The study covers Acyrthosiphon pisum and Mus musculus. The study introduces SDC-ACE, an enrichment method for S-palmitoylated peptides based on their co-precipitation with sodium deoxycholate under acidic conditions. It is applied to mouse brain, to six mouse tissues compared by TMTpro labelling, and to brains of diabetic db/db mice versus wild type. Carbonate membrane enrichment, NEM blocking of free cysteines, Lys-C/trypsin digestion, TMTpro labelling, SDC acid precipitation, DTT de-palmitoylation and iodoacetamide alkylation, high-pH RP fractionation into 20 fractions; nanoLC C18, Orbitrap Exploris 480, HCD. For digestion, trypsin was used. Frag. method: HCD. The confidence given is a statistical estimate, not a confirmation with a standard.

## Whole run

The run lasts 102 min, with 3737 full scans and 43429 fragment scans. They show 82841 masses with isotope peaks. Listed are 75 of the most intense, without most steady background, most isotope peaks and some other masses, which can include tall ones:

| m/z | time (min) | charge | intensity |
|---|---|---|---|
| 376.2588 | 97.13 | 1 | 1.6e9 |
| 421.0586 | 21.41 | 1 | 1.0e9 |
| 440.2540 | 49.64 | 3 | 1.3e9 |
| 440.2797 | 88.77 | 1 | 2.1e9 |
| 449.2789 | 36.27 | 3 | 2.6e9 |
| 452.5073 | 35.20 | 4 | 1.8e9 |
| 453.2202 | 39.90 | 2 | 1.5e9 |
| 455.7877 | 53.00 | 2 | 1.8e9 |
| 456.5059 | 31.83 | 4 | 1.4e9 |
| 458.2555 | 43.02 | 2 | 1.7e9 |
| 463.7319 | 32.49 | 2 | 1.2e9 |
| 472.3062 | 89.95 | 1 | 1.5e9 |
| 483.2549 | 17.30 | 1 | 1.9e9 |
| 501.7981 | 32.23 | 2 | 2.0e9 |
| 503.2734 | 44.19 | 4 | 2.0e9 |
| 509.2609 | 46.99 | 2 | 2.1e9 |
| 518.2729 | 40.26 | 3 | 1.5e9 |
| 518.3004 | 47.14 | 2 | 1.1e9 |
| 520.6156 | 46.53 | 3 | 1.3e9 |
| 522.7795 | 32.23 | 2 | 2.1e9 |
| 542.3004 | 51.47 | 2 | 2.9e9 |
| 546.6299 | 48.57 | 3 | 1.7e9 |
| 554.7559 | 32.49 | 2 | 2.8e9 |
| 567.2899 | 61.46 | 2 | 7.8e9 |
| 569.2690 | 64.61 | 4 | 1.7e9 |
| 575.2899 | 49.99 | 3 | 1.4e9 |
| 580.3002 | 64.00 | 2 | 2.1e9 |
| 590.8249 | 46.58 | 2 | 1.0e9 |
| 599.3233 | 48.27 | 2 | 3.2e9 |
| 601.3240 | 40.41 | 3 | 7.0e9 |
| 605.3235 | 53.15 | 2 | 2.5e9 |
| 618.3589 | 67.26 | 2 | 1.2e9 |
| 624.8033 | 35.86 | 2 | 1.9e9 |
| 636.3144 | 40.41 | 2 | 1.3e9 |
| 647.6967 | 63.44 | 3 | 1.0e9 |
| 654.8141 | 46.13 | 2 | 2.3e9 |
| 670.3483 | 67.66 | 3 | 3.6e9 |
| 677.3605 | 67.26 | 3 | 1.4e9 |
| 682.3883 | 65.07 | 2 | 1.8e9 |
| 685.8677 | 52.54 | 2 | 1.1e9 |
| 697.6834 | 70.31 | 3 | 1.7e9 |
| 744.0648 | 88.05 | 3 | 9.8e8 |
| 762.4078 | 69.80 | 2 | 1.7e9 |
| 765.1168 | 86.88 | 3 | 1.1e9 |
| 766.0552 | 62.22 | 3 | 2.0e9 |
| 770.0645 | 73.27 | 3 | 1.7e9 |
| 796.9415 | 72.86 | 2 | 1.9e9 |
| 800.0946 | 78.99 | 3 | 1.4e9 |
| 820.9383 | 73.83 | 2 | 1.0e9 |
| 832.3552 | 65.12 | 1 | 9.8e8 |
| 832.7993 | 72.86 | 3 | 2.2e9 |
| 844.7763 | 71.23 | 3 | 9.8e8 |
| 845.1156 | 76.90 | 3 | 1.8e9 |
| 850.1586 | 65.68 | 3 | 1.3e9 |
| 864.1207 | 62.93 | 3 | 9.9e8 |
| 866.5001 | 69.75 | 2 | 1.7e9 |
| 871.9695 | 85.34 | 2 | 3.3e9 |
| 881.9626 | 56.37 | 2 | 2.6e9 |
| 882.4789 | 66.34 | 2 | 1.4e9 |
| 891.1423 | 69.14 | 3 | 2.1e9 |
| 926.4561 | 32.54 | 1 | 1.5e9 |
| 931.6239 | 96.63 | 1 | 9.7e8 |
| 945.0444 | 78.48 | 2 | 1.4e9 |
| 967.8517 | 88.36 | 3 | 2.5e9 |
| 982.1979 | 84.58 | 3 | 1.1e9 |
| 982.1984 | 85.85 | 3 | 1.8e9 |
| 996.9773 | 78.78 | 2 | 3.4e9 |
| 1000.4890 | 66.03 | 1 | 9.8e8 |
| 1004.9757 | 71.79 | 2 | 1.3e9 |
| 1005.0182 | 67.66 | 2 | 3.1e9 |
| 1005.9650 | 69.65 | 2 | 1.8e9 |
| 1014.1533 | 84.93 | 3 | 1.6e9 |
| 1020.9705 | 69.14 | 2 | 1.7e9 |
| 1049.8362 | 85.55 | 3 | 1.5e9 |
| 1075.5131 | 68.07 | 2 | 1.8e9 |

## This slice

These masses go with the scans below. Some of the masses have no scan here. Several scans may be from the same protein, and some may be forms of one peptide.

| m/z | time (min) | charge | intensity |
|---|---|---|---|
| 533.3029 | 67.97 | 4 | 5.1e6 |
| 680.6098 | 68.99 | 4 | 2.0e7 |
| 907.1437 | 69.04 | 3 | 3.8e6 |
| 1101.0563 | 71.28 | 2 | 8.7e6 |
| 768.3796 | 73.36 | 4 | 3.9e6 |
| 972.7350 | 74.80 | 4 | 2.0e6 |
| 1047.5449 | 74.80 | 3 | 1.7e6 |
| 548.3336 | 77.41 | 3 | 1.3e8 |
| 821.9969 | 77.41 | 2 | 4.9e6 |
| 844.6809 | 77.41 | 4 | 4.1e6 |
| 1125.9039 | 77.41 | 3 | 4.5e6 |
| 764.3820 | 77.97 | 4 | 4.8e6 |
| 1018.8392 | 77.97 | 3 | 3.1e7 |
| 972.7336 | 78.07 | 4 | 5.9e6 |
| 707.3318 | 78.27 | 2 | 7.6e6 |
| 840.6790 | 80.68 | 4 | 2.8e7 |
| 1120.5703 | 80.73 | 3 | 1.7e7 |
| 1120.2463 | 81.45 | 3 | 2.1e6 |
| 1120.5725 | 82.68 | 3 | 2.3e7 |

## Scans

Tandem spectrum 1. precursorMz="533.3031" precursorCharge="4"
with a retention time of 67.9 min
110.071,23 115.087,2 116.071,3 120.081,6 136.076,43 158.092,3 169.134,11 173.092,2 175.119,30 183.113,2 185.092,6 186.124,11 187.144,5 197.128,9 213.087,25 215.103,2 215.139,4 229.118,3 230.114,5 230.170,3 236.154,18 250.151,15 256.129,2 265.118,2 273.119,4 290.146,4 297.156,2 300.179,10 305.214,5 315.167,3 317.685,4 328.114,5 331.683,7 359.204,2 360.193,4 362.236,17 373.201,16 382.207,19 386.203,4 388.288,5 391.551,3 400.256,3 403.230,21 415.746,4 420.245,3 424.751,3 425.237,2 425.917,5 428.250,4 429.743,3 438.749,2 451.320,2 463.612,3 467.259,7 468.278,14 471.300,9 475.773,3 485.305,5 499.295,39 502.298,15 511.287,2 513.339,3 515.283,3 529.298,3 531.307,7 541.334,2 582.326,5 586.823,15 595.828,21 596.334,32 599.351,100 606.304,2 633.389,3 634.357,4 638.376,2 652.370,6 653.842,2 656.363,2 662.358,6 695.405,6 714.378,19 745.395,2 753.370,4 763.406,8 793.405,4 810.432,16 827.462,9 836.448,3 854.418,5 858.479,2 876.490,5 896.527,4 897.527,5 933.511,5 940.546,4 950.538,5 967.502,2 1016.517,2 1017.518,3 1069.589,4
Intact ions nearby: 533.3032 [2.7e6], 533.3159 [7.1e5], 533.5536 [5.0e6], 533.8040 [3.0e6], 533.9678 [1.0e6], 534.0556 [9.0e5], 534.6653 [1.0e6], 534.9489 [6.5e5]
Fragment ions: 175.119 is y1; 290.146 is y2; 403.230 is y3; 502.298 is y4; 599.351 is y5; 300.179 is y5^2+; 714.378 is y6; 827.462 is y7; 940.546 is y8; 1069.589 is y9; 531.307 is b7^2+; 595.828 is b8^2+; 652.370 is b9^2+; 511.287 is b11^3+; 158.092 is y1-NH3; 273.119 is y2-NH3; 386.203 is y3-NH3; 582.326 is y5-NH3; 810.432 is y7-NH3; 586.823 is b8-H2O^2+; 169.134 is int. PV-CO; 185.092 is int. DP-CO; 187.144 is int. TI-CO; 197.128 is int. PV; 213.087 is int. DP; 215.139 is int. TI; 229.118 is int. ID; 265.118 is int. YT; 425.237 is int. IDPV; 110.071 is H immonium; 136.076 is Y immonium; 305.214 is whole tag
Best candidate: GHYTIGK[TMTpro]EIIDPVLDR
Conf.: confident, 99%
From: Tubulin alpha-4A chain (Tuba4a, P68368)

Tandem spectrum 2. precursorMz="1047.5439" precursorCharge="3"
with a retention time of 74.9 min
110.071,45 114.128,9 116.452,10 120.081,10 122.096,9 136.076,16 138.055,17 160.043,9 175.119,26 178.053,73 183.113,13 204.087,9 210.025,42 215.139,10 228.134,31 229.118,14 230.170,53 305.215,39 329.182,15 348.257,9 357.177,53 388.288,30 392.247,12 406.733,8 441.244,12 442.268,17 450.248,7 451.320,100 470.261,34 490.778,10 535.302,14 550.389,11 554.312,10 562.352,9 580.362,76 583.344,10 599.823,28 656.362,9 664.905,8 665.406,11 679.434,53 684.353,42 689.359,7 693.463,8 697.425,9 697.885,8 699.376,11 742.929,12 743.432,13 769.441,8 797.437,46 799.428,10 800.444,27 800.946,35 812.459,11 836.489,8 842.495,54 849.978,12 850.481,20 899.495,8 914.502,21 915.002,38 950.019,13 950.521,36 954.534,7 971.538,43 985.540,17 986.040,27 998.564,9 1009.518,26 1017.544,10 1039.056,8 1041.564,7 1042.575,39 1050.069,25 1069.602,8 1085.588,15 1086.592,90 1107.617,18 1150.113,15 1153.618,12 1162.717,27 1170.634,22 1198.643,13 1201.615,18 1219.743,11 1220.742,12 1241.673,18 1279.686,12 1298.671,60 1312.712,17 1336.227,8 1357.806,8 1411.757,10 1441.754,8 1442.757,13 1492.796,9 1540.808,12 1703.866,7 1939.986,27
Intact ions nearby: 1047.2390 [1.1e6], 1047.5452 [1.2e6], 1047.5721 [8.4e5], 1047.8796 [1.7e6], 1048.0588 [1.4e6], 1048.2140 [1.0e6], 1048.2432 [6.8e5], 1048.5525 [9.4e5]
Fragment ions: 451.320 is y1; 550.389 is y2; 697.425 is y3; 1107.617 is y7; 554.312 is y7^2+; 699.376 is b3; 812.459 is b4; 406.733 is b4^2+; 899.495 is b5; 450.248 is b5^2+; 998.564 is b6; 1069.602 is b7; 535.302 is b7^2+; 1198.643 is b8; 599.823 is b8^2+; 656.362 is b9^2+; 799.428 is b12^2+; 441.244 is b5-H2O^2+; 490.778 is b6-H2O^2+; 697.885 is b10-H2O^2+; 110.071 is H immonium; 120.081 is F immonium; 305.215 is whole tag
Best candidate: [TMTpro]-HEQLSVAEITNAC[Carbamidomethyl]FEPANQM[Oxidation]VK[TMTpro]
Conf.: confident, 99%
From: Tubulin alpha-4A chain (Tuba4a, P68368) (or a close relative)

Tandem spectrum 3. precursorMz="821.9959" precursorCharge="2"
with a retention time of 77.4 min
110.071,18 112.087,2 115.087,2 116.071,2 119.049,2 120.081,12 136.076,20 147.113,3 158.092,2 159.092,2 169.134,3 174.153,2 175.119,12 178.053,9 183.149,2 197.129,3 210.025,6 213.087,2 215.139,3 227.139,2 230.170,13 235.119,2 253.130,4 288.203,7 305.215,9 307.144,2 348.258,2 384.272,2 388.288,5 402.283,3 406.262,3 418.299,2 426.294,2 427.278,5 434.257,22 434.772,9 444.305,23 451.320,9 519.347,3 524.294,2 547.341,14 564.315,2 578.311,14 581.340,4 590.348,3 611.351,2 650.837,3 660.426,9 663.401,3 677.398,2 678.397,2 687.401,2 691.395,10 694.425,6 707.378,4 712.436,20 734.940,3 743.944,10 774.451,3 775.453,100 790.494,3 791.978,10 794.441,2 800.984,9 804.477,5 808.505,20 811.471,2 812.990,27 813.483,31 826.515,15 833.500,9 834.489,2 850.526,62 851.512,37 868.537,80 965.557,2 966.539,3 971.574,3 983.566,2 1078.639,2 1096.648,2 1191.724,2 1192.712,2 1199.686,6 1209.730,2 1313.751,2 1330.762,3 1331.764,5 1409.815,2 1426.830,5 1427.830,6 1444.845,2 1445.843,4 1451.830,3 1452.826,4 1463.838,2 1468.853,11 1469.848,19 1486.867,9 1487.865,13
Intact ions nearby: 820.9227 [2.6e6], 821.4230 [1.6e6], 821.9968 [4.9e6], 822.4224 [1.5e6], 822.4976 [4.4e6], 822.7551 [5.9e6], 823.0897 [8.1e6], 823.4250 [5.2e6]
Fragment ions: 175.119 is y1; 288.203 is y2; 444.305 is y3; 868.537 is y7; 434.772 is y7^2+; 983.566 is y8; 1096.648 is y9; 1209.730 is y10; 434.257 is b1; 547.341 is b2; 660.426 is b3; 775.453 is b4; 971.574 is b6; 1199.686 is b8; 678.397 is b9^2+; 734.940 is b10^2+; 158.092 is y1-NH3; 426.294 is y3-H2O; 427.278 is y3-NH3; 850.526 is y7-H2O; 851.512 is y7-NH3; 965.557 is y8-H2O; 966.539 is y8-NH3; 1078.639 is y9-H2O; 1191.724 is y10-H2O; 1192.712 is y10-NH3; 406.262 is a1; 519.347 is a2; 812.990 is p-H2O^2+; 813.483 is p-NH3^2+; 169.134 is int. PV-CO; 197.129 is int. PV; 213.087 is int. DP; 581.340 is int. PVLDR; 694.425 is int. PVLDRI; 112.087 is R-NH3 immonium; 305.215 is whole tag
Best candidate: [TMTpro]-EIIDPVLDRIR
Conf.: confident, 99%
From: Tubulin alpha-4A chain (Tuba4a, P68368)

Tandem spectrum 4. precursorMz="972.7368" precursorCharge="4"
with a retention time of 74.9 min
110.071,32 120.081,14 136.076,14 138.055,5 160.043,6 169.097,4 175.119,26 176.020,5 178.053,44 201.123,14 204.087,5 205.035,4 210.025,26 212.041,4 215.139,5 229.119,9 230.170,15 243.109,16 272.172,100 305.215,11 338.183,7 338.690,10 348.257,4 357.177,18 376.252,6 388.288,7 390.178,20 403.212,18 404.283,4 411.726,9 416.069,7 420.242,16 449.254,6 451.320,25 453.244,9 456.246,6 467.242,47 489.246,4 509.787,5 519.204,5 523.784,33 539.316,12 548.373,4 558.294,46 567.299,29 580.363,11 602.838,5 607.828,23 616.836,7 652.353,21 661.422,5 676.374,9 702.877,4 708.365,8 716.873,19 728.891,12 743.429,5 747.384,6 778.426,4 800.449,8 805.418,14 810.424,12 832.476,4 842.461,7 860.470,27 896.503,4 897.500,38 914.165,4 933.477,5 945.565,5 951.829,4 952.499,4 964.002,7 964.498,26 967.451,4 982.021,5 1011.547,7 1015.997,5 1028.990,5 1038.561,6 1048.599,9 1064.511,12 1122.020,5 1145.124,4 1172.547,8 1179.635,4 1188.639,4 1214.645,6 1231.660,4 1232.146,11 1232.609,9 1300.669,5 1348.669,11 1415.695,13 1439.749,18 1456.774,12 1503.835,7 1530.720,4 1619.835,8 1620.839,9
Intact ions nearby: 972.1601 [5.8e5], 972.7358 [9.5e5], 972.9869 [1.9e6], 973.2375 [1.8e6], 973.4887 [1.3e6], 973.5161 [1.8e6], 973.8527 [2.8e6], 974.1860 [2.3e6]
Fragment ions: 175.119 is y1; 272.172 is y2; 1619.835 is y11; 810.424 is y11^2+; 376.252 is b1; 539.316 is b2; 676.374 is b3; 338.690 is b3^2+; 805.418 is b4; 403.212 is b4^2+; 933.477 is b5; 467.242 is b5^2+; 523.784 is b6^2+; 567.299 is b7^2+; 616.836 is b8^2+; 652.353 is b9^2+; 716.873 is b10^2+; 558.294 is b7-H2O^2+; 1214.645 is b8-H2O; 607.828 is b8-H2O^2+; 708.365 is b10-NH3^2+; 348.257 is a1; 169.097 is int. PA; 201.123 is int. LS; 215.139 is int. IT; 243.109 is int. NQ; 110.071 is H immonium; 120.081 is F immonium; 136.076 is Y immonium; 305.215 is whole tag; 1620.839 is y11 M+1
Best candidate: [TMTpro]-AYHEQLSVAEITNAC[Carbamidomethyl]FEPANQMVK[TMTpro]C[Carbamidomethyl]DPR isolated at M+1
Conf.: probable, 90%
From: Tubulin alpha-4A chain (Tuba4a, P68368) (or a close relative)

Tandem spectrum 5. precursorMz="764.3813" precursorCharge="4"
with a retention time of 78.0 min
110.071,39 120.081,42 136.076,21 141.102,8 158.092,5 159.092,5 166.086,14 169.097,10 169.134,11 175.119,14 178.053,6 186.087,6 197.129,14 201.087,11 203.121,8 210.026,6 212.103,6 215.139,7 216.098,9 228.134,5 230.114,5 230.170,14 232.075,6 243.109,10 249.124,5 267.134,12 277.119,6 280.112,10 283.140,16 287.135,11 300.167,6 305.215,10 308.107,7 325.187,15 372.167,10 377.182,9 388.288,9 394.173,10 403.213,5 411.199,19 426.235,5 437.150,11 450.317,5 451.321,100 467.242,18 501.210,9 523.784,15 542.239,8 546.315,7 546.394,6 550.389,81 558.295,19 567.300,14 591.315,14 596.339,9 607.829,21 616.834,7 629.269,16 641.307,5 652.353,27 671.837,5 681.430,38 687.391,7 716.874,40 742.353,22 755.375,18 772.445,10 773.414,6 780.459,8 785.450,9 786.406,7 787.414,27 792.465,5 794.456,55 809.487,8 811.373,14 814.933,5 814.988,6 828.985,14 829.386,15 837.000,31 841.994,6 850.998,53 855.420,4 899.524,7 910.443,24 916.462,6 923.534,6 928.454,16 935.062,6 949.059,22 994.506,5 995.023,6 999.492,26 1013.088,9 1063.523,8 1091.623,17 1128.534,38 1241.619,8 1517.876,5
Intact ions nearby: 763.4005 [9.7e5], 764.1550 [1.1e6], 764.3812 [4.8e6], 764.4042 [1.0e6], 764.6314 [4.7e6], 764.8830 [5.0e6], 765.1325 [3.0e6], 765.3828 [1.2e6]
Fragment ions: 451.321 is y1; 550.389 is y2; 681.430 is y3; 809.487 is y4; 923.534 is y5; 1091.623 is y7; 546.315 is y7^2+; 372.167 is b3; 501.210 is b4; 629.269 is b5; 742.353 is b6; 829.386 is b7; 928.454 is b8; 999.492 is b9; 1128.534 is b10; 1241.619 is b11; 671.837 is b12^2+; 792.465 is y4-NH3; 811.373 is b7-H2O; 910.443 is b8-H2O; 755.375 is b14-H2O^2+; 283.140 is int. PAN; 287.135 is int. TNA; 411.199 is int. PANQ; 437.150 is int. C[Carbamidomethyl]FE; 542.239 is int. PANQM; 641.307 is int. PANQMV; 110.071 is H immonium; 120.081 is F immonium; 136.076 is Y immonium; 305.215 is whole tag
Best candidate: AYHEQLSVAEITNAC[Carbamidomethyl]FEPANQMVK[TMTpro]
Conf.: confident, 99%
From: Tubulin alpha-4A chain (Tuba4a, P68368) (or a close relative)

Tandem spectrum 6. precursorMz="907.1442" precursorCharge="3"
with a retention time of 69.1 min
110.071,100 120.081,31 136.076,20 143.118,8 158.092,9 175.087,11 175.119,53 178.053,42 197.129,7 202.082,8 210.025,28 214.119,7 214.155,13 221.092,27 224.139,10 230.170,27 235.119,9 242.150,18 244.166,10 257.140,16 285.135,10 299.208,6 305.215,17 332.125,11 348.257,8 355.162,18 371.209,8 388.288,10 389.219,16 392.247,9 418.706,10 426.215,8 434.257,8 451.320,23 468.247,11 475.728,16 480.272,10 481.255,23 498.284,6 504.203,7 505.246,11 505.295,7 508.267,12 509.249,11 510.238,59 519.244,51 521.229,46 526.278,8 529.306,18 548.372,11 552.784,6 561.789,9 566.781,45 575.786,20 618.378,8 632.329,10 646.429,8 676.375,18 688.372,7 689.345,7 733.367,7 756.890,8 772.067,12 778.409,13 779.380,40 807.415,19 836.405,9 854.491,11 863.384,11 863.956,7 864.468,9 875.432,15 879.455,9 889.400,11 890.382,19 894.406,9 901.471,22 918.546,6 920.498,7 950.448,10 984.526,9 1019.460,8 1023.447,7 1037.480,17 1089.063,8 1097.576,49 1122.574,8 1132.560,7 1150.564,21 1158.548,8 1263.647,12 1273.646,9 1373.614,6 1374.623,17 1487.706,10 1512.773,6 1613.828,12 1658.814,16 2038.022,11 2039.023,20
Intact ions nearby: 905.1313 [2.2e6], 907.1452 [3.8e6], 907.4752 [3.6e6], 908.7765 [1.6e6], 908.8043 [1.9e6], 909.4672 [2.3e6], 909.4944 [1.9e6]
Fragment ions: 175.119 is y1; 779.380 is y7; 894.406 is y8; 1023.447 is y9; 1512.773 is y11; 756.890 is y11^2+; 1613.828 is y12; 807.415 is y12^2+; 863.956 is y13^2+; 920.498 is y14^2+; 984.526 is y15^2+; 1097.576 is y17^2+; 242.150 is b2; 389.219 is b3; 526.278 is b4; 158.092 is y1-NH3; 1089.063 is y17-NH3^2+; 224.139 is b2-H2O; 371.209 is b3-H2O; 508.267 is b4-H2O; 509.249 is b4-NH3; 214.155 is a2; 498.284 is a4; 901.471 is p-NH3^3+; 355.162 is int. PEQ; 468.247 is int. PEQL; 110.071 is H immonium; 120.081 is F immonium; 136.076 is Y immonium; 305.215 is whole tag
Best candidate: QLFHPEQLITGK[TMTpro]EDAANNYAR
Conf.: confident, 99%
From: Tubulin alpha-4A chain (Tuba4a, P68368) (or a close relative)

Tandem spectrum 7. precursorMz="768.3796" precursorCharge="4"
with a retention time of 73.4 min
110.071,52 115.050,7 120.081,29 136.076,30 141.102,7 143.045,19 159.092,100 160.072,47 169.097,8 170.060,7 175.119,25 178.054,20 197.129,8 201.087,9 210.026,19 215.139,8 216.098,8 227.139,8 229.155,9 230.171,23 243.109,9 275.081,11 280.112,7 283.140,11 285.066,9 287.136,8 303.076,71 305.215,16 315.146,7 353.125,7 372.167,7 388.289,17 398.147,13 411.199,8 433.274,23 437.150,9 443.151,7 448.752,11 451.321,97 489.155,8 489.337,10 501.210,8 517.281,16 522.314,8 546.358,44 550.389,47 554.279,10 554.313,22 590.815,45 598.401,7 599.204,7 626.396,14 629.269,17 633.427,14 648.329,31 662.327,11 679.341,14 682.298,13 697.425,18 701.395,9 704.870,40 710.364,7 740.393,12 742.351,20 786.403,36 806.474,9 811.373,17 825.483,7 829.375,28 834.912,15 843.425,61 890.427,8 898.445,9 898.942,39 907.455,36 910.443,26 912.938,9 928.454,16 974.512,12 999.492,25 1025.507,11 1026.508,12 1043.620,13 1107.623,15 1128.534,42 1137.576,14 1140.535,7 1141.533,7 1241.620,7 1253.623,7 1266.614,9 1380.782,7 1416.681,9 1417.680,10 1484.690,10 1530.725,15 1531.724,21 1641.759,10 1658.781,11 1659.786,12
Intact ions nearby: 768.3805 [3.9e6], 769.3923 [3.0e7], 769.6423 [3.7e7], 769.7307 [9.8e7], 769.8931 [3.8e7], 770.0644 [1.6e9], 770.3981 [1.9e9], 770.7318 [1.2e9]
Against scan 5, this peptide measures about 15.99 Da heavier. Recurring here: scan 5's b5, b6, b8, b9, b10, b11, y1 and y2. Shifted by that mass, divided by the ion's charge: that scan's y3 to 697.425, y4 to 825.483, y7 to 1107.623, y7^2+ to 554.313.
Fragment ions: 451.321 is y1; 550.389 is y2; 697.425 is y3; 825.483 is y4; 1107.623 is y7; 554.313 is y7^2+; 372.167 is b3; 501.210 is b4; 629.269 is b5; 742.351 is b6; 928.454 is b8; 999.492 is b9; 1128.534 is b10; 1241.620 is b11; 633.427 is y3-CH4SO; 1043.620 is y7-CH4SO; 522.314 is y7-CH4SO^2+; 811.373 is b7-H2O; 910.443 is b8-H2O; 283.140 is int. PAN; 287.136 is int. TNA; 411.199 is int. PANQ; 437.150 is int. C[Carbamidomethyl]FE; 110.071 is H immonium; 120.081 is F immonium; 136.076 is Y immonium; 305.215 is whole tag
Best candidate: AYHEQLSVAEITNAC[Carbamidomethyl]FEPANQM[Oxidation]VK[TMTpro]
Conf.: confident, 99%
From: Tubulin alpha-4A chain (Tuba4a, P68368) (or a close relative)

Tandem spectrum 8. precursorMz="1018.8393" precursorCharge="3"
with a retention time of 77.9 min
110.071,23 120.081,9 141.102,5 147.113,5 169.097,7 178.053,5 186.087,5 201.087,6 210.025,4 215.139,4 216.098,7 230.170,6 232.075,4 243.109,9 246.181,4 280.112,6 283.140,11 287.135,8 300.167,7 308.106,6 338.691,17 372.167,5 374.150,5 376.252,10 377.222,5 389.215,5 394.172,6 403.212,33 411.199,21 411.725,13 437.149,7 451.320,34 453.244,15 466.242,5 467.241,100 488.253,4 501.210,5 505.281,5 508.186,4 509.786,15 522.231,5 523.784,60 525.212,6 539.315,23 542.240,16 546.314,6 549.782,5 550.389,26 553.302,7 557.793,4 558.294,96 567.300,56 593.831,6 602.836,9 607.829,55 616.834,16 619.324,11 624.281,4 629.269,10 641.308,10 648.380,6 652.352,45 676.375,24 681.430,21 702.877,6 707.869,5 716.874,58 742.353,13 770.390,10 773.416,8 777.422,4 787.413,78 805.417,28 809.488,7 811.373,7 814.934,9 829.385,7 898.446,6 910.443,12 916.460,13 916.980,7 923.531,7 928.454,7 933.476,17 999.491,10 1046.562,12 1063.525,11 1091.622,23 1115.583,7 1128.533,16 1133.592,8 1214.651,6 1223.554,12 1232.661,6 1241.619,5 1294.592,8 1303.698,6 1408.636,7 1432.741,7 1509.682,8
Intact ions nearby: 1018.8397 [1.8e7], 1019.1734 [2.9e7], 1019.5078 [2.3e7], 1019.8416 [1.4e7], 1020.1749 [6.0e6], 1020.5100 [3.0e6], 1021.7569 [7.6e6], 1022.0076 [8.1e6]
Same neutral mass as scan 5, in a different charge state and at about the same time. The peaks in common include scan 5's b11, y1, y2, y3, y4, y5, y7 and y7^2+.
Fragment ions: 451.320 is y1; 550.389 is y2; 681.430 is y3; 809.488 is y4; 923.531 is y5; 1091.622 is y7; 546.314 is y7^2+; 372.167 is b3; 501.210 is b4; 629.269 is b5; 742.353 is b6; 829.385 is b7; 928.454 is b8; 999.491 is b9; 1128.533 is b10; 1241.619 is b11; 898.446 is y13-H2O^2+; 811.373 is b7-H2O; 910.443 is b8-H2O; 110.071 is H immonium; 120.081 is F immonium
Best candidate: AYHEQLSVAEITNAC[Carbamidomethyl]FEPANQMVK[TMTpro]
Conf.: confident, 99%
From: Tubulin alpha-4A chain (Tuba4a, P68368) (or a close relative)

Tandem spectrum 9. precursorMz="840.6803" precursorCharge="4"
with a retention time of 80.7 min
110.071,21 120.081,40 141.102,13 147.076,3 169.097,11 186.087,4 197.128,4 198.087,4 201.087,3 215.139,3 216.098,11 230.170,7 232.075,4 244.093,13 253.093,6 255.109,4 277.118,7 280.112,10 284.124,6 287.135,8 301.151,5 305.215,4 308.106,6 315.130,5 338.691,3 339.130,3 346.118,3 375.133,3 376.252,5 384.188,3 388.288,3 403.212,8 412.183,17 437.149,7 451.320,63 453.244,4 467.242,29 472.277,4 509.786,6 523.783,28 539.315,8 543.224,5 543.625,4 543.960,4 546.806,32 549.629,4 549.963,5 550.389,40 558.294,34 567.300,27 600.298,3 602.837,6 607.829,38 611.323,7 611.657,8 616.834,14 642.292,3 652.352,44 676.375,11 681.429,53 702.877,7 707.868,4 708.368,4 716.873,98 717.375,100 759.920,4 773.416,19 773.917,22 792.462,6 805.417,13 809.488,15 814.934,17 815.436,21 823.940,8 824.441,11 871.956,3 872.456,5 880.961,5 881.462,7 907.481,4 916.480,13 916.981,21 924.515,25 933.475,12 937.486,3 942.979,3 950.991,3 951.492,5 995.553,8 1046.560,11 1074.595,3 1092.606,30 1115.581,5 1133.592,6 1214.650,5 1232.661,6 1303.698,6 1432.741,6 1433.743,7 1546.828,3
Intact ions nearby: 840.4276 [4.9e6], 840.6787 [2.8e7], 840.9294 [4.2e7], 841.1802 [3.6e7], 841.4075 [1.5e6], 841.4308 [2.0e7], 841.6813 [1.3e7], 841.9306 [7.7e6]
Against scan 5, the neutral mass is about 305.20 Da heavier. The peaks in common include scan 5's y1, y2, y3 and y4.
Fragment ions: 451.320 is y1; 550.389 is y2; 681.429 is y3; 809.488 is y4; 924.515 is y5; 995.553 is y6; 1092.606 is y7; 546.806 is y7^2+; 611.323 is y8^2+; 376.252 is b1; 539.315 is b2; 676.375 is b3; 338.691 is b3^2+; 805.417 is b4; 403.212 is b4^2+; 933.475 is b5; 467.242 is b5^2+; 1046.560 is b6; 523.783 is b6^2+; 1133.592 is b7; 567.300 is b7^2+; 1232.661 is b8; 616.834 is b8^2+; 1303.698 is b9; 652.352 is b9^2+; 1432.741 is b10; 716.873 is b10^2+; 773.416 is b11^2+; 823.940 is b12^2+; 880.961 is b13^2+; 916.480 is b14^2+; 792.462 is y4-NH3; 907.481 is y5-NH3; 1115.581 is b7-H2O; 558.294 is b7-H2O^2+; 1214.650 is b8-H2O; 607.829 is b8-H2O^2+; 707.868 is b10-H2O^2+; 708.368 is b10-NH3^2+; 814.934 is b12-H2O^2+; 871.956 is b13-H2O^2+; 872.456 is b13-NH3^2+; 141.102 is int. PA-CO; 169.097 is int. PA; 186.087 is int. NA; 197.128 is int. IT-H2O; 198.087 is int. TN-H2O; 201.087 is int. AE; 215.139 is int. IT; 216.098 is int. TN; 232.075 is int. AC[Carbamidomethyl]; 244.093 is int. N[Deamidated]Q; 277.118 is int. FE; 280.112 is int. C[Carbamidomethyl]F-CO; 284.124 is int. PAN[Deamidated]; 287.135 is int. TNA; 308.106 is int. C[Carbamidomethyl]F; 315.130 is int. AN[Deamidated]Q; 346.118 is int. NAC[Carbamidomethyl]; 375.133 is int. N[Deamidated]QM; 412.183 is int. PAN[Deamidated]Q; 437.149 is int. C[Carbamidomethyl]FE; 543.224 is int. PAN[Deamidated]QM; 642.292 is int. PAN[Deamidated]QMV; 110.071 is H immonium; 120.081 is F immonium; 305.215 is whole tag; 717.375 is b10^2+ M+1; 773.917 is b11^2+ M+1; 815.436 is b12-H2O^2+ M+1; 824.441 is b12^2+ M+1; 881.462 is b13^2+ M+1; 916.981 is b14^2+ M+1; 1433.743 is b10 M+1
Best candidate: [TMTpro]-AYHEQLSVAEITNAC[Carbamidomethyl]FEPAN[Deamidated]QMVK[TMTpro]
Conf.: confident, 98%
From: Tubulin alpha-4A chain (Tuba4a, P68368) (or a close relative)

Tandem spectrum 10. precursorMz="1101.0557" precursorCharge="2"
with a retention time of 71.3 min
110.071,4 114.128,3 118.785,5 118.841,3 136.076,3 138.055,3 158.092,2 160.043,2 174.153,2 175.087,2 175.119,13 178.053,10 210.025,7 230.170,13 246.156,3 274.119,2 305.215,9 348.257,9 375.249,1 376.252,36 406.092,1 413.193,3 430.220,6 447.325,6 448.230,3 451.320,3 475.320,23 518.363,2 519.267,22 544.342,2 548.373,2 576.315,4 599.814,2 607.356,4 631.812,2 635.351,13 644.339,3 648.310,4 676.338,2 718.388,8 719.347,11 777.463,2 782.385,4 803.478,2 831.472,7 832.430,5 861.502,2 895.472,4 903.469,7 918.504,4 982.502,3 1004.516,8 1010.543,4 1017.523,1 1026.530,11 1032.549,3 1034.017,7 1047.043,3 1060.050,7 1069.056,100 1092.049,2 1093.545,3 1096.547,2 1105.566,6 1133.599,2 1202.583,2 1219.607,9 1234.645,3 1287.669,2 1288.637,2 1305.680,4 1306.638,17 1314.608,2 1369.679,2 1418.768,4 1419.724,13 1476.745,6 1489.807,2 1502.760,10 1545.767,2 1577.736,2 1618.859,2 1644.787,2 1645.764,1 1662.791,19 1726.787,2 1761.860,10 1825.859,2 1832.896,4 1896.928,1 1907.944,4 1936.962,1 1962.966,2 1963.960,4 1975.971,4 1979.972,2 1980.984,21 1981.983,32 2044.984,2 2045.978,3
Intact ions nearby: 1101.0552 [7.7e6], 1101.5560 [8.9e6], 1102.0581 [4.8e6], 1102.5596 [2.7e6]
Fragment ions: 175.119 is y1; 246.156 is y2; 448.230 is y3; 519.267 is y4; 648.310 is y5; 719.347 is y6; 832.430 is y7; 903.469 is y8; 1004.516 is y9; 1105.566 is y10; 1219.607 is y11; 1306.638 is y12; 1419.724 is y13; 1726.787 is y15; 1825.859 is y16; 376.252 is b1; 475.320 is b2; 635.351 is b3; 782.385 is b4; 895.472 is b5; 982.502 is b6; 1096.547 is b7; 1369.679 is b10; 158.092 is y1-NH3; 430.220 is y3-H2O; 1202.583 is y11-NH3; 1288.637 is y12-H2O; 1502.760 is y14-CH4SO; 1662.791 is y15-CH4SO; 1761.860 is y16-CH4SO; 718.388 is b4-CH4SO; 831.472 is b5-CH4SO; 918.504 is b6-CH4SO; 1032.549 is b7-CH4SO; 1133.599 is b8-CH4SO; 1234.645 is b9-CH4SO; 1305.680 is b10-CH4SO; 1418.768 is b11-CH4SO; 1489.807 is b12-CH4SO; 348.257 is a1; 447.325 is a2; 607.356 is a3; 1069.056 is p-CH4SO^2+; 1092.049 is p-H2O^2+; 305.215 is whole tag
Best candidate: [TMTpro]-AVC[Carbamidomethyl]M[Oxidation]LSNTTAIAEAW[Oxidation]AR
Conf.: probable, 90%
From: Tubulin alpha-4A chain (Tuba4a, P68368) (or a close relative)

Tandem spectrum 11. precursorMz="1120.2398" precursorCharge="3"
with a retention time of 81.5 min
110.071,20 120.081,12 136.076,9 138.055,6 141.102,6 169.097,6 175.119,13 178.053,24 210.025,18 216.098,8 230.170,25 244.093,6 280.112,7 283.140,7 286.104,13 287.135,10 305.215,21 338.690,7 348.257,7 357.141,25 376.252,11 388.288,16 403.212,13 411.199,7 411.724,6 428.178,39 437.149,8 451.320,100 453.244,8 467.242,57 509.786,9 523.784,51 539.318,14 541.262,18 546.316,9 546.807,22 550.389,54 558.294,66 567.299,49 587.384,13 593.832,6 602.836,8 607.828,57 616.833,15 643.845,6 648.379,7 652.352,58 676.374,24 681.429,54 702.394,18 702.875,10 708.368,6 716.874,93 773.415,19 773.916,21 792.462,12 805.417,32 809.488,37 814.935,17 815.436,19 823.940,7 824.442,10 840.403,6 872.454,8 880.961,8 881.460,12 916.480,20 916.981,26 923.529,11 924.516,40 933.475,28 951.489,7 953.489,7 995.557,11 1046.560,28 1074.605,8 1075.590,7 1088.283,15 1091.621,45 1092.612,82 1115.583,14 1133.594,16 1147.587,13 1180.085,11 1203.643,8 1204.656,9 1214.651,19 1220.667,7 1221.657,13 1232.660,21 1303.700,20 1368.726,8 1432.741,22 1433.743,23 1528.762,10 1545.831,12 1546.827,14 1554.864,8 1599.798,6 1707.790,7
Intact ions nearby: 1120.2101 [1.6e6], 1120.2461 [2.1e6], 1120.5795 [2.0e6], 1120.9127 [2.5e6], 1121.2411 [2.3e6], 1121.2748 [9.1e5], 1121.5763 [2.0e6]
Compared with scan 5, this peptide measures about 304.20 Da heavier. Shared peaks include scan 5's y1, y2, y3, y4, y5, y7 and y7^2+. Shifted by that mass: scan 5's b3 to 676.374, b4 to 805.417, b5 to 933.475, b6 to 1046.560, b7 to 1133.594.
Fragment ions: 451.320 is y1; 550.389 is y2; 681.429 is y3; 809.488 is y4; 923.529 is y5; 1091.621 is y7; 546.316 is y7^2+; 1220.667 is y8; 376.252 is b1; 539.318 is b2; 676.374 is b3; 338.690 is b3^2+; 805.417 is b4; 403.212 is b4^2+; 933.475 is b5; 467.242 is b5^2+; 1046.560 is b6; 523.784 is b6^2+; 1133.594 is b7; 567.299 is b7^2+; 1232.660 is b8; 616.833 is b8^2+; 1303.700 is b9; 652.352 is b9^2+; 1432.741 is b10; 716.874 is b10^2+; 1545.831 is b11; 773.415 is b11^2+; 823.940 is b12^2+; 880.961 is b13^2+; 916.480 is b14^2+; 792.462 is y4-NH3; 1203.643 is y8-NH3; 1115.583 is b7-H2O; 558.294 is b7-H2O^2+; 1214.651 is b8-H2O; 607.828 is b8-H2O^2+; 643.845 is b9-NH3^2+; 814.935 is b12-H2O^2+; 872.454 is b13-NH3^2+; 348.257 is a1; 648.379 is a3; 141.102 is int. PA-CO; 169.097 is int. PA; 216.098 is int. TN; 283.140 is int. PAN; 287.135 is int. TNA; 411.199 is int. PANQ; 437.149 is int. C[Carbamidomethyl]FE; 110.071 is H immonium; 120.081 is F immonium; 136.076 is Y immonium; 305.215 is whole tag; 773.916 is b11^2+ M+1; 815.436 is b12-H2O^2+ M+1; 824.442 is b12^2+ M+1; 881.460 is b13^2+ M+1; 916.981 is b14^2+ M+1; 1204.656 is y8-NH3 M+1; 1433.743 is b10 M+1; 1546.827 is b11 M+1
Best candidate: [TMTpro]-AYHEQLSVAEITNAC[Carbamidomethyl]FEPANQMVK[TMTpro]
Conf.: confident, 99%
From: Tubulin alpha-4A chain (Tuba4a, P68368) (or a close relative)

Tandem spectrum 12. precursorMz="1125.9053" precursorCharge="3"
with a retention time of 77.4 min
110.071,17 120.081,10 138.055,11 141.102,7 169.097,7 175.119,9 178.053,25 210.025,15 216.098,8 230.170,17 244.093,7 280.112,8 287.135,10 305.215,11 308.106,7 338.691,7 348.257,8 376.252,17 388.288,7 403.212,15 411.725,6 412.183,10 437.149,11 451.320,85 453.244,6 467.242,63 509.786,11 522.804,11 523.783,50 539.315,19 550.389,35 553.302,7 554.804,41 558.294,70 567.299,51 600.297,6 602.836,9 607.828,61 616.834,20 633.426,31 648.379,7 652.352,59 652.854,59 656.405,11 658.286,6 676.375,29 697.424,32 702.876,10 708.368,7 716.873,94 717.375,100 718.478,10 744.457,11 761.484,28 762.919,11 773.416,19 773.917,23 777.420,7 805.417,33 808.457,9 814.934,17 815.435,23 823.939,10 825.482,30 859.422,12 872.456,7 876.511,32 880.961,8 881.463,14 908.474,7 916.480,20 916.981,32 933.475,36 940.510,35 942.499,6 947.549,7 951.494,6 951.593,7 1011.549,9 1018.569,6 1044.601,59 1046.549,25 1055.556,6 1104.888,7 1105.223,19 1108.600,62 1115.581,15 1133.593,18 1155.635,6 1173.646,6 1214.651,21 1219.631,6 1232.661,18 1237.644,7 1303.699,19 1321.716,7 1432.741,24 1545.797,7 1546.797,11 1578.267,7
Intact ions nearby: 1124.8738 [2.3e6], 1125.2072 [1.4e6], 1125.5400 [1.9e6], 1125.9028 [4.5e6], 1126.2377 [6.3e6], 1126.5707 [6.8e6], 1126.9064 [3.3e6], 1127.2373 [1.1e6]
Compared with scan 9, this peptide measures about 16.00 Da heavier. Shared peaks include that scan's b10, b10^2+, b11^2+, b12^2+, b13^2+, b14^2+, y1 and y2. Moved by the same mass: scan 9's y3 to 697.424, y4 to 825.482, y5 to 940.510, y6 to 1011.549, y7 to 1108.600.
Fragment ions: 451.320 is y1; 550.389 is y2; 697.424 is y3; 825.482 is y4; 940.510 is y5; 1011.549 is y6; 1108.600 is y7; 554.804 is y7^2+; 1237.644 is y8; 376.252 is b1; 539.315 is b2; 676.375 is b3; 338.691 is b3^2+; 805.417 is b4; 403.212 is b4^2+; 933.475 is b5; 467.242 is b5^2+; 523.783 is b6^2+; 1133.593 is b7; 567.299 is b7^2+; 1232.661 is b8; 616.834 is b8^2+; 1303.699 is b9; 652.352 is b9^2+; 1432.741 is b10; 716.873 is b10^2+; 773.416 is b11^2+; 823.939 is b12^2+; 880.961 is b13^2+; 916.480 is b14^2+; 633.426 is y3-CH4SO; 761.484 is y4-CH4SO; 808.457 is y4-NH3; 876.511 is y5-CH4SO; 947.549 is y6-CH4SO; 1044.601 is y7-CH4SO; 522.804 is y7-CH4SO^2+; 1173.646 is y8-CH4SO; 1219.631 is y8-H2O; 1115.581 is b7-H2O; 558.294 is b7-H2O^2+; 1214.651 is b8-H2O; 607.828 is b8-H2O^2+; 814.934 is b12-H2O^2+; 348.257 is a1; 648.379 is a3; 777.420 is a4; 141.102 is int. PA-CO; 169.097 is int. PA; 216.098 is int. TN; 244.093 is int. N[Deamidated]Q; 280.112 is int. C[Carbamidomethyl]F-CO; 287.135 is int. TNA; 308.106 is int. C[Carbamidomethyl]F; 412.183 is int. PAN[Deamidated]Q; 437.149 is int. C[Carbamidomethyl]FE; 658.286 is int. PAN[Deamidated]QM[Oxidation]V; 110.071 is H immonium; 120.081 is F immonium; 305.215 is whole tag; 652.854 is b9^2+ M+1; 717.375 is b10^2+ M+1; 773.917 is b11^2+ M+1; 815.435 is b12-H2O^2+ M+1; 881.463 is b13^2+ M+1; 916.981 is b14^2+ M+1
Best candidate: [TMTpro]-AYHEQLSVAEITNAC[Carbamidomethyl]FEPAN[Deamidated]QM[Oxidation]VK[TMTpro]
Conf.: confident, 98%
From: Tubulin alpha-4A chain (Tuba4a, P68368) (or a close relative)

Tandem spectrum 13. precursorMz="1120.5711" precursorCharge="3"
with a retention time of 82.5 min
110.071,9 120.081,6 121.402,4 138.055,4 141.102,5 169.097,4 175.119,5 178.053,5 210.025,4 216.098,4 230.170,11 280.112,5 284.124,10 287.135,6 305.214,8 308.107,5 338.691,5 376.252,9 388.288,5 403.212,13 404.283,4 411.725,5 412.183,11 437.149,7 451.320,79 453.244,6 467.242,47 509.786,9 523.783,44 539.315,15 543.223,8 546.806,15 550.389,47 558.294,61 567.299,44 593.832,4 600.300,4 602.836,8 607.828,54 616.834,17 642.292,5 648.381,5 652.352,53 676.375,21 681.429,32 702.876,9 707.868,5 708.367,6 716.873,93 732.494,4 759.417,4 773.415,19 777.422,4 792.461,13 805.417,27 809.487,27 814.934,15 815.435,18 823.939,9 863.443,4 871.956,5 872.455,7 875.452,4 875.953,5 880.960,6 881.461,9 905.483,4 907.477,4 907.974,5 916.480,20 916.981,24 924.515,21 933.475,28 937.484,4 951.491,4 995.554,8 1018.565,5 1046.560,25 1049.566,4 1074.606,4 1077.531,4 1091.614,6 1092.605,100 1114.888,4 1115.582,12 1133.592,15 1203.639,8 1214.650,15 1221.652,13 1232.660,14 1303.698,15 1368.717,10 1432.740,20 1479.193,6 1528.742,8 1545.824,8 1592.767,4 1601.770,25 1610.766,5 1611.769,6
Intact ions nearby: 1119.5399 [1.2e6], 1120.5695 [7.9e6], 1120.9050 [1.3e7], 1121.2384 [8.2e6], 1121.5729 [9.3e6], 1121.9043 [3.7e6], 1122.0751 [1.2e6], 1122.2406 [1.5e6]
The same neutral mass as scan 9, in a different charge state, but 2 min later. The peaks in common include that scan's y1, y2, y3, y4, y5, y6, y7 and y7^2+.
Fragment ions: 451.320 is y1; 550.389 is y2; 681.429 is y3; 809.487 is y4; 924.515 is y5; 995.554 is y6; 1092.605 is y7; 546.806 is y7^2+; 1221.652 is y8; 1368.717 is y9; 1528.742 is y10; 376.252 is b1; 539.315 is b2; 676.375 is b3; 338.691 is b3^2+; 805.417 is b4; 403.212 is b4^2+; 933.475 is b5; 467.242 is b5^2+; 1046.560 is b6; 523.783 is b6^2+; 1133.592 is b7; 567.299 is b7^2+; 1232.660 is b8; 616.834 is b8^2+; 1303.698 is b9; 652.352 is b9^2+; 1432.740 is b10; 716.873 is b10^2+; 1545.824 is b11; 773.415 is b11^2+; 823.939 is b12^2+; 880.960 is b13^2+; 916.480 is b14^2+; 792.461 is y4-NH3; 1203.639 is y8-H2O; 1115.582 is b7-H2O; 558.294 is b7-H2O^2+; 1214.650 is b8-H2O; 607.828 is b8-H2O^2+; 707.868 is b10-H2O^2+; 708.367 is b10-NH3^2+; 814.934 is b12-H2O^2+; 871.956 is b13-H2O^2+; 872.455 is b13-NH3^2+; 907.974 is b14-NH3^2+; 648.381 is a3; 777.422 is a4; 905.483 is a5; 1018.565 is a6; 1114.888 is p-NH3^3+; 141.102 is int. PA-CO; 169.097 is int. PA; 216.098 is int. TN; 280.112 is int. C[Carbamidomethyl]F-CO; 284.124 is int. PAN[Deamidated]; 287.135 is int. TNA; 308.107 is int. C[Carbamidomethyl]F; 412.183 is int. PAN[Deamidated]Q; 437.149 is int. C[Carbamidomethyl]FE; 543.223 is int. PAN[Deamidated]QM; 642.292 is int. PAN[Deamidated]QMV; 110.071 is H immonium; 120.081 is F immonium; 305.214 is whole tag; 815.435 is b12-H2O^2+ M+1; 881.461 is b13^2+ M+1; 916.981 is b14^2+ M+1
Best candidate: [TMTpro]-AYHEQLSVAEITNAC[Carbamidomethyl]FEPAN[Deamidated]QMVK[TMTpro]
Conf.: confident, 99%
From: Tubulin alpha-4A chain (Tuba4a, P68368) (or a close relative)

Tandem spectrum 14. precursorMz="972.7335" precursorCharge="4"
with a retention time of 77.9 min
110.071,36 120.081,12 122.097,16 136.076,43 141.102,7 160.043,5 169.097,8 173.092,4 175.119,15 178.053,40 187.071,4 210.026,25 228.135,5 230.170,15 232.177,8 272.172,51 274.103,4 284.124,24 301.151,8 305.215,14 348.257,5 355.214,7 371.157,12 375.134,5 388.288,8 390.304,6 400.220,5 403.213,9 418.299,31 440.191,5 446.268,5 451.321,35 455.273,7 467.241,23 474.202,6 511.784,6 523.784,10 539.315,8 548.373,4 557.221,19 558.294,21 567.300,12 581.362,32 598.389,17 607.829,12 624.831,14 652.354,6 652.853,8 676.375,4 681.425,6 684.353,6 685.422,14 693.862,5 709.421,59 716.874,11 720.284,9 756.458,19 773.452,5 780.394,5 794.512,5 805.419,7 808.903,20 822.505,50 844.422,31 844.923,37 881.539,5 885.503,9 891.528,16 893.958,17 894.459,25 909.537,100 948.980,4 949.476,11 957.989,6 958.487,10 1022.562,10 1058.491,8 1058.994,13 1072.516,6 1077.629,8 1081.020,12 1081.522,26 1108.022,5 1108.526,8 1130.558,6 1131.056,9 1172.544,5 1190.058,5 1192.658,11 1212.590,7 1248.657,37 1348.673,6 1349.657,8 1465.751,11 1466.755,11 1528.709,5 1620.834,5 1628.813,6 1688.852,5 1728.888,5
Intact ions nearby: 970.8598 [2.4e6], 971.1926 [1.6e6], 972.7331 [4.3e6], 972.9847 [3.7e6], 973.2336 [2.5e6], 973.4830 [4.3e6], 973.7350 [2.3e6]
Relative to scan 9, the neutral mass is about 528.21 Da heavier. The peaks in common include scan 9's b3, b4, b4^2+, b5^2+, b6^2+, b7^2+, b9^2+ and b10^2+.
Fragment ions: 175.119 is y1; 272.172 is y2; 539.315 is b2; 676.375 is b3; 805.419 is b4; 403.213 is b4^2+; 467.241 is b5^2+; 523.784 is b6^2+; 567.300 is b7^2+; 652.354 is b9^2+; 716.874 is b10^2+; 558.294 is b7-H2O^2+; 607.829 is b8-H2O^2+; 348.257 is a1; 284.124 is int. PAN[Deamidated]; 375.134 is int. N[Deamidated]QM; 400.220 is int. ITNA; 474.202 is int. N[Deamidated]QMV; 110.071 is H immonium; 120.081 is F immonium; 136.076 is Y immonium; 305.215 is whole tag; 652.853 is b9^2+ M+1
Best candidate: [TMTpro]-AYHEQLSVAEITNAC[Carbamidomethyl]FEPAN[Deamidated]QMVK[TMTpro]C[Carbamidomethyl]DPR
Conf.: possible, 55%
Other contenders: [TMTpro]-AYHEQLSVAEITNAC[Carbamidomethyl]FEPANQ[Deamidated]MVK[TMTpro]C[Carbamidomethyl]DPR - unlikely, 20%; [TMTpro]-AYHEQLSVAEITN[Deamidated]AC[Carbamidomethyl]FEPANQMVK[TMTpro]C[Carbamidomethyl]DPR - unlikely, 10%
From: Tubulin alpha-4A chain (Tuba4a, P68368) (or a close relative)

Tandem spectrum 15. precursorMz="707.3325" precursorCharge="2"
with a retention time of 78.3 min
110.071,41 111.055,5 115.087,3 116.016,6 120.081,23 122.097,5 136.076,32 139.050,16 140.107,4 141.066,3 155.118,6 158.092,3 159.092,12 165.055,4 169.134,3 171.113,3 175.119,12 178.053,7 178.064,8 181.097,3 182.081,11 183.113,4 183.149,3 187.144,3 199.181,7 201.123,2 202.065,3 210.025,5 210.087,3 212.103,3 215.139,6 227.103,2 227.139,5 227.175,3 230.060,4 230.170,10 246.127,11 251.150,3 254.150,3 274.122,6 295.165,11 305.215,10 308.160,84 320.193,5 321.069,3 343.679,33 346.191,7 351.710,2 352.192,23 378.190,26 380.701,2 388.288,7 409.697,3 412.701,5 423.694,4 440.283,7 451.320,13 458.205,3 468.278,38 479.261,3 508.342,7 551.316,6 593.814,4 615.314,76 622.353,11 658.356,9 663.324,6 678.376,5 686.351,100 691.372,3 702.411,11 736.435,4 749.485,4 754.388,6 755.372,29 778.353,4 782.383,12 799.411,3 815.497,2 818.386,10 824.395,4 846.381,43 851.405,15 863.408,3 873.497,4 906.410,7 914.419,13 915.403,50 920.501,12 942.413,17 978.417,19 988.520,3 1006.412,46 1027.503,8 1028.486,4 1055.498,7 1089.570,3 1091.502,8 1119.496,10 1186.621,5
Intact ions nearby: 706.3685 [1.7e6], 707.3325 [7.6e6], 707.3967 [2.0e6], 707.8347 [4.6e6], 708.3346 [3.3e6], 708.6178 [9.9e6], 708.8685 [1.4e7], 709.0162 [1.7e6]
Fragment ions: 182.081 is y1; 295.165 is y2; 468.278 is b1; 615.314 is b2; 686.351 is b3; 846.381 is b4; 1006.412 is b5; 1119.496 is b6; 551.316 is b2-CH4SO; 622.353 is b3-CH4SO; 782.383 is b4-CH4SO; 942.413 is b5-CH4SO; 1055.498 is b6-CH4SO; 440.283 is a1; 658.356 is a3; 818.386 is a4; 978.417 is a5; 1091.502 is a6; 136.076 is Y immonium; 305.215 is whole tag
Best candidate: [TMTpro]-YM[Oxidation]AC[Carbamidomethyl]C[Carbamidomethyl]LLY
Conf.: confident, 99%
From: Tubulin alpha-4A chain (Tuba4a, P68368) (or a close relative)

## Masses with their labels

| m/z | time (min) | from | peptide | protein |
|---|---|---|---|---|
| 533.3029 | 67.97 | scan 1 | GHYTIGK[TMTpro]EIIDPVLDR | Tuba4a |
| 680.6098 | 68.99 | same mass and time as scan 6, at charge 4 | QLFHPEQLITGK[TMTpro]EDAANNYAR | Tuba4a (or a close relative) |
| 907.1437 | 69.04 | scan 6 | QLFHPEQLITGK[TMTpro]EDAANNYAR | Tuba4a (or a close relative) |
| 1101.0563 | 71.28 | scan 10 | [TMTpro]-AVC[Carbamidomethyl]M[Oxidation]LSNTTAIAEAW[Oxidation]AR | Tuba4a (or a close relative) |
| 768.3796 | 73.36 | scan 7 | AYHEQLSVAEITNAC[Carbamidomethyl]FEPANQM[Oxidation]VK[TMTpro] | Tuba4a (or a close relative) |
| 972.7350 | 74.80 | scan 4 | [TMTpro]-AYHEQLSVAEITNAC[Carbamidomethyl]FEPANQMVK[TMTpro]C[Carbamidomethyl]DPR isolated at M+1 | Tuba4a (or a close relative) |
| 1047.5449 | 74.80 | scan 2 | [TMTpro]-HEQLSVAEITNAC[Carbamidomethyl]FEPANQM[Oxidation]VK[TMTpro] | Tuba4a (or a close relative) |
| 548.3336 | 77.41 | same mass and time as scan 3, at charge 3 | [TMTpro]-EIIDPVLDRIR | Tuba4a |
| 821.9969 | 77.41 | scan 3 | [TMTpro]-EIIDPVLDRIR | Tuba4a |
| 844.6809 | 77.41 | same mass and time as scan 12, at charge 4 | [TMTpro]-AYHEQLSVAEITNAC[Carbamidomethyl]FEPAN[Deamidated]QM[Oxidation]VK[TMTpro] | Tuba4a (or a close relative) |
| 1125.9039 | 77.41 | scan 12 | [TMTpro]-AYHEQLSVAEITNAC[Carbamidomethyl]FEPAN[Deamidated]QM[Oxidation]VK[TMTpro] | Tuba4a (or a close relative) |
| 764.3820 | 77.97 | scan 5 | AYHEQLSVAEITNAC[Carbamidomethyl]FEPANQMVK[TMTpro] | Tuba4a (or a close relative) |
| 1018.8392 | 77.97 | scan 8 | AYHEQLSVAEITNAC[Carbamidomethyl]FEPANQMVK[TMTpro] | Tuba4a (or a close relative) |
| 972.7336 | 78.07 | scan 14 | [TMTpro]-AYHEQLSVAEITNAC[Carbamidomethyl]FEPAN[Deamidated]QMVK[TMTpro]C[Carbamidomethyl]DPR (uncertain) | Tuba4a (or a close relative) |
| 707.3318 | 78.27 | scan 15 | [TMTpro]-YM[Oxidation]AC[Carbamidomethyl]C[Carbamidomethyl]LLY | Tuba4a (or a close relative) |
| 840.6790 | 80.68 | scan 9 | [TMTpro]-AYHEQLSVAEITNAC[Carbamidomethyl]FEPAN[Deamidated]QMVK[TMTpro] | Tuba4a (or a close relative) |
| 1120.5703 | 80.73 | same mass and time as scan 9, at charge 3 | [TMTpro]-AYHEQLSVAEITNAC[Carbamidomethyl]FEPAN[Deamidated]QMVK[TMTpro] | Tuba4a (or a close relative) |
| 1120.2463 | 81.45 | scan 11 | [TMTpro]-AYHEQLSVAEITNAC[Carbamidomethyl]FEPANQMVK[TMTpro] | Tuba4a (or a close relative) |
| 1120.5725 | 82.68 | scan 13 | [TMTpro]-AYHEQLSVAEITNAC[Carbamidomethyl]FEPAN[Deamidated]QMVK[TMTpro] | Tuba4a (or a close relative) |

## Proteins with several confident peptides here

- Scans 1, 2, 3, 4, 5, 6, 7, 8, 9, 10, 11, 12, 13, 14 and 15: 8 peptides of Tubulin alpha-4A chain (Tuba4a, P68368). These scans cover residues 85-123, 281-308, 312-319 and 374-390 of its 448 residues. 6 of the peptides could also come from a close relative.